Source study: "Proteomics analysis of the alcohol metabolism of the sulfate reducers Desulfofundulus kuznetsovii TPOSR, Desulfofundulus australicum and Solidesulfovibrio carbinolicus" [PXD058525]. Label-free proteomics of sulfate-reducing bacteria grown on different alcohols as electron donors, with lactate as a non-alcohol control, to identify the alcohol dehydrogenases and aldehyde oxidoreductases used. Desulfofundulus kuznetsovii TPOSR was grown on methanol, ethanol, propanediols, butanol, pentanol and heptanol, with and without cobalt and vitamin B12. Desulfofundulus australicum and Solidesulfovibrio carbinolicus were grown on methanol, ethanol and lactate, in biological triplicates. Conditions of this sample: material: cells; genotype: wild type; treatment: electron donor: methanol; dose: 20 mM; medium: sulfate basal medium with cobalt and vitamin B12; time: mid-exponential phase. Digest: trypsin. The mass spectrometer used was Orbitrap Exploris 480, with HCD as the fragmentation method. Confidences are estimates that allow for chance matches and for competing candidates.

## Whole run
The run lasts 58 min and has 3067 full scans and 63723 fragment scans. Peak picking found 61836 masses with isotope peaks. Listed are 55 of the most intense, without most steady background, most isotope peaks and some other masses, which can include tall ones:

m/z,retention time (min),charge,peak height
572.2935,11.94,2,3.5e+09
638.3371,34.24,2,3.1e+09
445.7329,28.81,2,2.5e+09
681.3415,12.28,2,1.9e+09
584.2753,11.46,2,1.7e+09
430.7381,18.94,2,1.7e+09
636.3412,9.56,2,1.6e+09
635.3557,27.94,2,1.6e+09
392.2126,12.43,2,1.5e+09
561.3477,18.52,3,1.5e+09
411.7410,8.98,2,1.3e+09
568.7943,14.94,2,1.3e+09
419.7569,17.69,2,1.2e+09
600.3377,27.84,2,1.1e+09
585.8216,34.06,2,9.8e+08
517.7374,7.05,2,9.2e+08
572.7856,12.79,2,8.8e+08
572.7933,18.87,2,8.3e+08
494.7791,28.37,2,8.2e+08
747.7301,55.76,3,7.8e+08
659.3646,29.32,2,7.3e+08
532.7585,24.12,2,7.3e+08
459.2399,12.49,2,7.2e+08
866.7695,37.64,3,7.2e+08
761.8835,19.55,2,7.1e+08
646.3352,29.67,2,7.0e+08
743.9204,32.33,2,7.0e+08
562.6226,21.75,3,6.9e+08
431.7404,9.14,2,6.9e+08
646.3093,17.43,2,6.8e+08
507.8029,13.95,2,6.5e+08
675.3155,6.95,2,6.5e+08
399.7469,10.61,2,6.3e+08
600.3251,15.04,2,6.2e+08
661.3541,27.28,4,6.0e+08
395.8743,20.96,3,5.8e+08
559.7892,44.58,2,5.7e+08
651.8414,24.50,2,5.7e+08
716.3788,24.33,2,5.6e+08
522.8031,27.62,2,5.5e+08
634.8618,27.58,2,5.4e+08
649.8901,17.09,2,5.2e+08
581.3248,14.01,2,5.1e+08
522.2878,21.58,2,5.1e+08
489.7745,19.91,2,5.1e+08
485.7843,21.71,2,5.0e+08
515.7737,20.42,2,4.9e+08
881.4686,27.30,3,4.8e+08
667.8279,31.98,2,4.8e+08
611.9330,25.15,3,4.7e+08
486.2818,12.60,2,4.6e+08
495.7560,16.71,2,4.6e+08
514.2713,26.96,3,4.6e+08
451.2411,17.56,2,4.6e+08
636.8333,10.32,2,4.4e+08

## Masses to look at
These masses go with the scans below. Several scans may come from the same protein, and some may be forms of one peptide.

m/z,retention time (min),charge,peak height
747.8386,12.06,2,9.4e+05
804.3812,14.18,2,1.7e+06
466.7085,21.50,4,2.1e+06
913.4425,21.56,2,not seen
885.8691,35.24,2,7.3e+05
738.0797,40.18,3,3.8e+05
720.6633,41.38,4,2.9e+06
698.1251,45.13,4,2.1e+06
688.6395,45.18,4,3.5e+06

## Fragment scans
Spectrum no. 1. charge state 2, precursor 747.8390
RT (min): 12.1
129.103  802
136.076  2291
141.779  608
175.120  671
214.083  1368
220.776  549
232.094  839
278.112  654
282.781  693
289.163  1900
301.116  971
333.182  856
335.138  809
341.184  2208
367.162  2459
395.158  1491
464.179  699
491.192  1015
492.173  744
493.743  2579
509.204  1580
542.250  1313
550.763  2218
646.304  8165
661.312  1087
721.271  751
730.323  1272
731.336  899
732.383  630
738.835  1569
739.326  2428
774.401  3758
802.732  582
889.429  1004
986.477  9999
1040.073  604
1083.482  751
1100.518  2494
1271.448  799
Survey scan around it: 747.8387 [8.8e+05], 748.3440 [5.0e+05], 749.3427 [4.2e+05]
Identified fragments: {"y(1) +R": 175.120, "y(2) +N": 289.163, "y(5) +PME": 646.304, "y(6) +K": 774.401, "y(7) +D": 889.429, "y(8) +P": 986.477, "y(8)++": 493.743, "y(9) +N": 1100.518, "y(9)++": 550.763, "b(3) +SSG": 232.094, "b(4) +Y": 395.158, "b(5) +N": 509.204, "y(9)-NH3": 1083.482, "y(9)-NH3++": 542.250, "b(3)-H2O": 214.083, "b(5)-H2O": 491.192, "b(5)-NH3": 492.173, "a(4)": 367.162, "precursor-H2O++": 738.835, "precursor-NH3++": 739.326, "GYN internal": 335.138, "PDK internal": 341.184, "immonium Y": 136.076}
Peptide call: SSGYNPDKPMENR
P(correct): 0.99

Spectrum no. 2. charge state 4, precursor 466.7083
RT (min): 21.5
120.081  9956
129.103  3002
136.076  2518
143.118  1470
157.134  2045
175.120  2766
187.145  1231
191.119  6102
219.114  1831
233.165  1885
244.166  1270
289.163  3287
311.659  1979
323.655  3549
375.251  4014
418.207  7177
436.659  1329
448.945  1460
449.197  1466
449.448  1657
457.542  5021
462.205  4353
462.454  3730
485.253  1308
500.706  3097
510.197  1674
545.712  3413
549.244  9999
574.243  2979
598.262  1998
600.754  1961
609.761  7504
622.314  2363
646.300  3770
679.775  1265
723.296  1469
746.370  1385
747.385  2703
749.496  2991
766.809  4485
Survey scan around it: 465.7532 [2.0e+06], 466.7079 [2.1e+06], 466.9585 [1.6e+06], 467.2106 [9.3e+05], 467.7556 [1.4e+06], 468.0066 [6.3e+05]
Against scan 1, this peptide measures about 369.14 Da heavier. Shared peaks include scan 1's y(1), y(2) and y(5).
Identified fragments: {"y(1) +R": 175.120, "y(2) +N": 289.163, "y(3) +E": 418.207, "y(4) +M": 549.244, "y(5) +P": 646.300, "y(5)++": 323.655, "y(11)++": 679.775, "y(12)++ +S": 723.296, "y(13)++ +S": 766.809, "y(15)+++ +FI": 598.262, "y(15)++++": 448.945, "b(2) +AF": 219.114, "b(11)++": 609.761, "b(11)-H2O++": 600.754, "a(2)": 191.119, "precursor-H2O++++": 462.205, "precursor-NH3++++": 462.454, "immonium F": 120.081, "immonium Y": 136.076, "y(15)++++ 13C": 449.197, "y(15)++++ 13C2": 449.448}
Peptide call: AFISSGYNPDKPMENR with a calcium ion in place of two protons (+37.947 Da) (unlocalised)
P(correct): 0.90

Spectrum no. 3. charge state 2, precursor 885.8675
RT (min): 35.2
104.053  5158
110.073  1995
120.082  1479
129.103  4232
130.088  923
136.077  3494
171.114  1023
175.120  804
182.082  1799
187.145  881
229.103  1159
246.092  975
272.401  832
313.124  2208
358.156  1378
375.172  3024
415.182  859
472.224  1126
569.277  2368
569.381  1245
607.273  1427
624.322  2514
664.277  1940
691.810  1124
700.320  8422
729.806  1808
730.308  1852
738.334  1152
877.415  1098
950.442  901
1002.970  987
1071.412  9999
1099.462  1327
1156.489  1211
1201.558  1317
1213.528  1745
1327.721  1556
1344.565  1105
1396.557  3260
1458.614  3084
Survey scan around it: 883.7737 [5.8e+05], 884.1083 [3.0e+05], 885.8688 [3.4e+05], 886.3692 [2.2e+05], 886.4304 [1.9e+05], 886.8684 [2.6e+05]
Identified fragments: {"y(1) +Y": 182.082, "y(2) +M": 313.124, "y(12)": 1071.412, "y(15) +PPM": 1396.557, "b(3) +KDM": 375.172, "b(4) +P": 472.224, "b(5) +P": 569.277, "b(6) +M": 700.320, "b(11)": 1099.462, "b(12) +G": 1156.489, "b(13) +G": 1213.528, "b(13)++": 607.273, "b(14) +M": 1344.565, "b(16) +GG": 1458.614, "b(16)++": 729.806, "b(10)-H2O": 950.442, "b(14)-NH3++": 664.277, "MP internal": 229.103, "GGM internal": 246.092, "immonium M": 104.053, "immonium Y": 136.077, "b(16)++ 13C": 730.308}
Peptide call: KDMPPMPGGGMGGMGGMY
P(correct): 0.99

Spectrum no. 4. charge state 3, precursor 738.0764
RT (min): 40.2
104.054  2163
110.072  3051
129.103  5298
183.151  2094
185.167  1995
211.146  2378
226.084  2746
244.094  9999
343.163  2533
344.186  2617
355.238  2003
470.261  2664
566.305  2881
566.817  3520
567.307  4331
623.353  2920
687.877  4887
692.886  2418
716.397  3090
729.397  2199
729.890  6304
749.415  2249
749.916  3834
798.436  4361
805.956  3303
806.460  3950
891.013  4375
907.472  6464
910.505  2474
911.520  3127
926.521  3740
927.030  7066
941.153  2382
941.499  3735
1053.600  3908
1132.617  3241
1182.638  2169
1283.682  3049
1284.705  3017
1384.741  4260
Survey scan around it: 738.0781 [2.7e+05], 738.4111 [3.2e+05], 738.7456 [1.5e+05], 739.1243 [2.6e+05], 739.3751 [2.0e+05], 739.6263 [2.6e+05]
Identified fragments: {"y(4)": 470.261, "y(7) +AEK": 798.436, "y(8) +I": 911.520, "y(10) +AA": 1053.600, "y(11) +E": 1182.638, "y(12) +T": 1283.682, "y(13) +T": 1384.741, "y(14)++ +L": 749.415, "y(15)++ +L": 805.956, "y(17)++ +GL": 891.013, "y(18)++ +A": 926.521, "y(1)-H2O": 129.103, "b(3)-H2O": 244.094, "b(4)-H2O": 343.163, "y(14)++ 13C": 749.916, "y(15)++ 13C": 806.460, "y(18)++ 13C": 927.030}
Peptide call: SSSVAGLLLTTEAAIAEKPEPK
P(correct): 0.99

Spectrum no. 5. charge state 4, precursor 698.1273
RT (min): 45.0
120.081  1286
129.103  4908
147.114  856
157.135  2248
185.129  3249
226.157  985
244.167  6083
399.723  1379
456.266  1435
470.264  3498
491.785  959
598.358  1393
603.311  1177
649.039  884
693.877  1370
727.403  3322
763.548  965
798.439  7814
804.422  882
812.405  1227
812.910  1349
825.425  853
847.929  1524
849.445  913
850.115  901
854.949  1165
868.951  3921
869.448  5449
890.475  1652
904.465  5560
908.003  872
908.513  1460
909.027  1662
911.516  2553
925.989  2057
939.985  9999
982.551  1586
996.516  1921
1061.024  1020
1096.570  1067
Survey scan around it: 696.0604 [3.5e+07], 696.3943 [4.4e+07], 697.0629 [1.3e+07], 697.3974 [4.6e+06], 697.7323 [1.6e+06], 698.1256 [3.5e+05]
Identified fragments: {"y(1) +K": 147.114, "y(2) +P": 244.167, "y(4) +PE": 470.264, "y(5) +K": 598.358, "y(6) +E": 727.403, "y(7) +A": 798.439, "y(7)++": 399.723, "y(8) +I": 911.516, "y(8)++": 456.266, "y(9) +A": 982.551, "y(9)++": 491.785, "b(2) +IA": 185.129, "y(1)-H2O": 129.103, "y(2)-H2O": 226.157, "a(2)": 157.135, "precursor-NH3++++": 693.877}
Peptide call: IALQNSSSVAGLLLTTEAAIAEKPEPK with a potassium ion in place of a proton (+37.956 Da) (unlocalised)
P(correct): 0.40

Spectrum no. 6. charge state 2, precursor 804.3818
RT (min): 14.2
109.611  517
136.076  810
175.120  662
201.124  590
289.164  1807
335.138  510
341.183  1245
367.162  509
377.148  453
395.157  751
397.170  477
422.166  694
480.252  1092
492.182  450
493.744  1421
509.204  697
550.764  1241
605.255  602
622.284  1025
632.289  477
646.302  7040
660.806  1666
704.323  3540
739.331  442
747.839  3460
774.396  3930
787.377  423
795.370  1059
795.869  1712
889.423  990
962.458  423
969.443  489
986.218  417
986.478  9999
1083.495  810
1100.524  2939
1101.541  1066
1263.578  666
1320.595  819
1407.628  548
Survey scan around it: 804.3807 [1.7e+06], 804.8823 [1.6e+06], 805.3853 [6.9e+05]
Compared with scan 1, this peptide measures about 113.09 Da heavier. Recurring here: scan 1's y(2), y(5), y(6), y(7), y(8), y(8)++, y(9) and y(9)++. Shifted by that mass: that scan's b(5) to 622.284 (b(6) here).
Identified fragments: {"y(1) +R": 175.120, "y(2) +N": 289.164, "y(5) +PME": 646.302, "y(6) +K": 774.396, "y(7) +D": 889.423, "y(8) +P": 986.478, "y(8)++": 493.744, "y(9) +N": 1100.524, "y(9)++": 550.764, "y(10) +Y": 1263.578, "y(10)++": 632.289, "y(11) +G": 1320.595, "y(11)++": 660.806, "y(12) +S": 1407.628, "y(12)++": 704.323, "y(13)++ +S": 747.839, "b(2) +IS": 201.124, "b(6)": 622.284, "b(9) +PDK": 962.458, "y(8)-NH3": 969.443, "y(9)-NH3": 1083.495, "y(13)-NH3++": 739.331, "b(6)-NH3": 605.255, "precursor-H2O++": 795.370, "precursor-NH3++": 795.869, "GYN internal": 335.138, "PDK internal": 341.183, "SSGY internal": 395.157, "SGYN internal": 422.166, "immonium Y": 136.076}
Peptide call: ISSGYNPDKPMENR
P(correct): 0.99

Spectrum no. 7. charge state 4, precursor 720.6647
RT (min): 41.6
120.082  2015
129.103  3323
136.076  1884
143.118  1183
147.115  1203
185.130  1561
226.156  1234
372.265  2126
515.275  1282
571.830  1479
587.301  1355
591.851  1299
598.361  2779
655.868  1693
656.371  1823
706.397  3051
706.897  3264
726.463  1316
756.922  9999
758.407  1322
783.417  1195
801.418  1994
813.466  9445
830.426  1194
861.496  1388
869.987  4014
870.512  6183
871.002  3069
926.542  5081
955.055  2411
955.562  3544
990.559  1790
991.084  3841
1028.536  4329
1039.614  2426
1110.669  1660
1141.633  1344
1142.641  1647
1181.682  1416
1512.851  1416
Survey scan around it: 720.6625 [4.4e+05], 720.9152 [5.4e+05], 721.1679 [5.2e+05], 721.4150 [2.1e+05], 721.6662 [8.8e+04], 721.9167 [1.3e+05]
Identified fragments: {"y(1) +K": 147.115, "y(3) +PK": 372.265, "y(5) +PE": 598.361, "y(6) +K": 726.463, "y(8) +AE": 926.542, "y(9) +I": 1039.614, "y(10) +A": 1110.669, "y(11) +A": 1181.682, "y(12)++ +E": 655.868, "y(13)++ +T": 706.397, "y(14) +T": 1512.851, "y(14)++": 756.922, "y(15)++ +L": 813.466, "y(16)++ +L": 869.987, "y(18)++ +GL": 955.055, "y(19)++ +A": 990.559, "b(2) +IA": 185.130, "b(8)": 801.418, "b(11) +VAG": 1028.536, "b(12) +L": 1141.633, "y(1)-H2O": 129.103, "y(16)-NH3++": 861.496, "b(8)-H2O": 783.417, "KP internal": 226.156, "y(12)++ 13C": 656.371, "y(13)++ 13C": 706.897, "y(18)++ 13C": 955.562, "b(12) 13C": 1142.641}
Peptide call: IALQNSSSVAGLLLTTEAAIAEKPEPKK
P(correct): 0.99

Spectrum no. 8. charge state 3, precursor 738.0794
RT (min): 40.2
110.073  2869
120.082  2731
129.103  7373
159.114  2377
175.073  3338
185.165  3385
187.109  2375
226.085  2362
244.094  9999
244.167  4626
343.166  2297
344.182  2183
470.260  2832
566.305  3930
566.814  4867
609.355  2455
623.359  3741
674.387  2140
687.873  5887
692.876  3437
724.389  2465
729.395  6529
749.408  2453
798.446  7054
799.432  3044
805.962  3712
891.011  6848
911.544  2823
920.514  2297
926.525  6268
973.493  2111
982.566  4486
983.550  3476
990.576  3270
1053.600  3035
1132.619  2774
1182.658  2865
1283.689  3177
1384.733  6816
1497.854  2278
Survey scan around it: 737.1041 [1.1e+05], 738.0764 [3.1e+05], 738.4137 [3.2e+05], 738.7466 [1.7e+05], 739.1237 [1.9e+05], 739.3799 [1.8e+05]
Same precursor as scan 4 and at about the same time. The peaks in common include that scan's y(10), y(11), y(12), y(13), y(14)++, y(15)++, y(17)++ and y(18)++.
Identified fragments: {"y(2) +PK": 244.167, "y(3)++ +E": 187.109, "y(4) +P": 470.260, "y(7) +AEK": 798.446, "y(9) +AI": 982.566, "y(10) +A": 1053.600, "y(11) +E": 1182.658, "y(12) +T": 1283.689, "y(13) +T": 1384.733, "y(13)++": 692.876, "y(14)++ +L": 749.408, "y(15)++ +L": 805.962, "y(17)++ +GL": 891.011, "y(18)++ +A": 926.525, "b(2) +SS": 175.073, "b(19)++": 920.514, "y(1)-H2O": 129.103, "b(3)-H2O": 244.094, "b(4)-H2O": 343.166}
Peptide call: SSSVAGLLLTTEAAIAEKPEPK
P(correct): 0.99

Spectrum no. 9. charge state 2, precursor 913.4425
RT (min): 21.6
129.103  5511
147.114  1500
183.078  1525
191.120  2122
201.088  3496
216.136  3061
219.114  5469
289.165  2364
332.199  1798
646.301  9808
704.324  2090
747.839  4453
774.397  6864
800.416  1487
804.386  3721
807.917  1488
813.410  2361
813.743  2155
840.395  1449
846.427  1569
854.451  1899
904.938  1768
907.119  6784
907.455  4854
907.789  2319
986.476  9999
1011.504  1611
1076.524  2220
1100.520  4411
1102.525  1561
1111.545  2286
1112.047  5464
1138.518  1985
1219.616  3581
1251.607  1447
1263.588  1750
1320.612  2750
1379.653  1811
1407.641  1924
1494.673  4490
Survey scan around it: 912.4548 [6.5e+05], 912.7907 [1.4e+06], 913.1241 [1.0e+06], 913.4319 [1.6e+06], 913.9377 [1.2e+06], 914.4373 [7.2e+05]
Against scan 2, the neutral mass is about 37.93 Da lighter. Shared peaks include that scan's b(2), y(2) and y(5). Shifted by that mass, divided by the ion's charge: that scan's y(12)++ to 704.324, y(13)++ to 747.839.
Identified fragments: {"y(2) +NR": 289.165, "y(5) +PME": 646.301, "y(6) +K": 774.397, "y(8) +PD": 986.476, "y(9) +N": 1100.520, "y(10) +Y": 1263.588, "y(11) +G": 1320.612, "y(12) +S": 1407.641, "y(12)++": 704.324, "y(13) +S": 1494.673, "y(13)++": 747.839, "y(14)++ +I": 804.386, "b(2) +AF": 219.114, "b(3) +I": 332.199, "b(8)": 840.395, "a(2)": 191.120}
Peptide call: AFISSGYNPDKPMENR
P(correct): 0.90

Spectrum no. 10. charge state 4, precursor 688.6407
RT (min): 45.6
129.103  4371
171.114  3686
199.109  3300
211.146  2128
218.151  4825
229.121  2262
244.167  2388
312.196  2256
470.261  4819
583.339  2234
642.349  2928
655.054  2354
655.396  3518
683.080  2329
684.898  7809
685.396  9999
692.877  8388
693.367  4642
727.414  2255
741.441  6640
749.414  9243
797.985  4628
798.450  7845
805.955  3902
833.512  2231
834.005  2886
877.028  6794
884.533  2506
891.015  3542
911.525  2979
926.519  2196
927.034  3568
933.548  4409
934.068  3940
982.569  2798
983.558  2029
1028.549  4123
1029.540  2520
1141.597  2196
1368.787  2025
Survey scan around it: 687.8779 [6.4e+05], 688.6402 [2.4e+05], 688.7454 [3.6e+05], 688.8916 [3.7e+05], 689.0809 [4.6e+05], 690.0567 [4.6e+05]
Relative to scan 7, this peptide measures about 128.10 Da lighter. Recurring here: scan 7's b(11). Shifted by that mass: scan 7's y(3) to 244.167 (y(2) here), y(5) to 470.261 (y(4) here), y(8) to 798.450 (y(7) here), y(9) to 911.525 (y(8) here), y(10) to 982.569 (y(9) here).
Identified fragments: {"y(2) +PK": 244.167, "y(4) +PE": 470.261, "y(6) +EK": 727.414, "y(7) +A": 798.450, "y(8) +I": 911.525, "y(9) +A": 982.569, "y(12)++ +TEA": 642.349, "y(13)++ +T": 692.877, "y(14)++ +L": 749.414, "y(15)++ +L": 805.955, "y(17)++ +GL": 891.015, "y(18)++ +A": 926.519, "b(11)": 1028.549, "y(1)-H2O": 129.103}
Peptide call: IALQNSSSVAGLLLTTEAAIAEKPEPK
P(correct): 0.90

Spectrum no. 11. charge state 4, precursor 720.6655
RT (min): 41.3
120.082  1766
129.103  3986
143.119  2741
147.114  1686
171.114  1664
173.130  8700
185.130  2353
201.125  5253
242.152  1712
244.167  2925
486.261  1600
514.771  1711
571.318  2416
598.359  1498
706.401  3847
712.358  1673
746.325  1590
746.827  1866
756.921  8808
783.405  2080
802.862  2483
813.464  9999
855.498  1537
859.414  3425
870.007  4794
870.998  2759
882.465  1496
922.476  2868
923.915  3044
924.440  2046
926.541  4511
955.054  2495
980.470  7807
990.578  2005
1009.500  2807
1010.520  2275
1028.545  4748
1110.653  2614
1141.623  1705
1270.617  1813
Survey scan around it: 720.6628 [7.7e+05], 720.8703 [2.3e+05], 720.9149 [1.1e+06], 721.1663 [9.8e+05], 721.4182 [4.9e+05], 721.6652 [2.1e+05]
The same precursor as scan 7 and at about the same time. The peaks in common include scan 7's y(8), y(10), y(13)++, y(14)++, y(15)++, y(16)++, y(18)++ and y(19)++.
Identified fragments: {"y(1) +K": 147.114, "y(5)": 598.359, "y(7) +EK": 855.498, "y(8) +A": 926.541, "y(10) +AI": 1110.653, "y(13)++ +TEA": 706.401, "y(14)++ +T": 756.921, "y(15)++ +L": 813.464, "y(16)++ +L": 870.007, "y(18)++ +GL": 955.054, "y(19)++ +A": 990.578, "b(2) +IA": 185.130, "b(11)": 1028.545, "b(12) +L": 1141.623, "y(1)-H2O": 129.103, "y(4)-H2O++": 242.152, "b(8)-H2O": 783.405, "b(9)-H2O": 882.465, "b(11)-H2O": 1010.520, "VA-CO internal": 143.119, "VA internal": 171.114}
Peptide call: IALQNSSSVAGLLLTTEAAIAEKPEPKK
P(correct): 0.90

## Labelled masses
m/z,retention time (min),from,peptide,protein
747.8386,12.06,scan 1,SSGYNPDKPMENR,dsrB
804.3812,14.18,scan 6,ISSGYNPDKPMENR,dsrB
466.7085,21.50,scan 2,AFISSGYNPDKPMENR with a calcium ion in place of two protons (+37.947 Da); the site is not settled,dsrB
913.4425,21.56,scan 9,AFISSGYNPDKPMENR,dsrB
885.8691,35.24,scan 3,KDMPPMPGGGMGGMGGMY,groL
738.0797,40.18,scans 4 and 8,SSSVAGLLLTTEAAIAEKPEPK,groL
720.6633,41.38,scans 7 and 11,IALQNSSSVAGLLLTTEAAIAEKPEPKK,groL
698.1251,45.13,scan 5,IALQNSSSVAGLLLTTEAAIAEKPEPK + a potassium ion in place of a proton (+37.956 Da) (site open) (only a guess),"groL, if the peptide is right"
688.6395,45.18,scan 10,IALQNSSSVAGLLLTTEAAIAEKPEPK,groL

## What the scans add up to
- Scans 1, 2, 6 and 9: 3 peptides of Dissimilatory-type sulfite reductase subunit beta (dsrB, A0A4P6HUH6, Solidesulfovibrio carbinolicus). These scans cover residues 2-17 of its 387 residues.
- Scans 3, 4, 7, 8, 10 and 11: 4 peptides of Chaperonin GroEL (groL, A0A4V0YRB5, Solidesulfovibrio carbinolicus). These scans cover residues 502-546 of its 546 residues. Scan 5 may belong here too.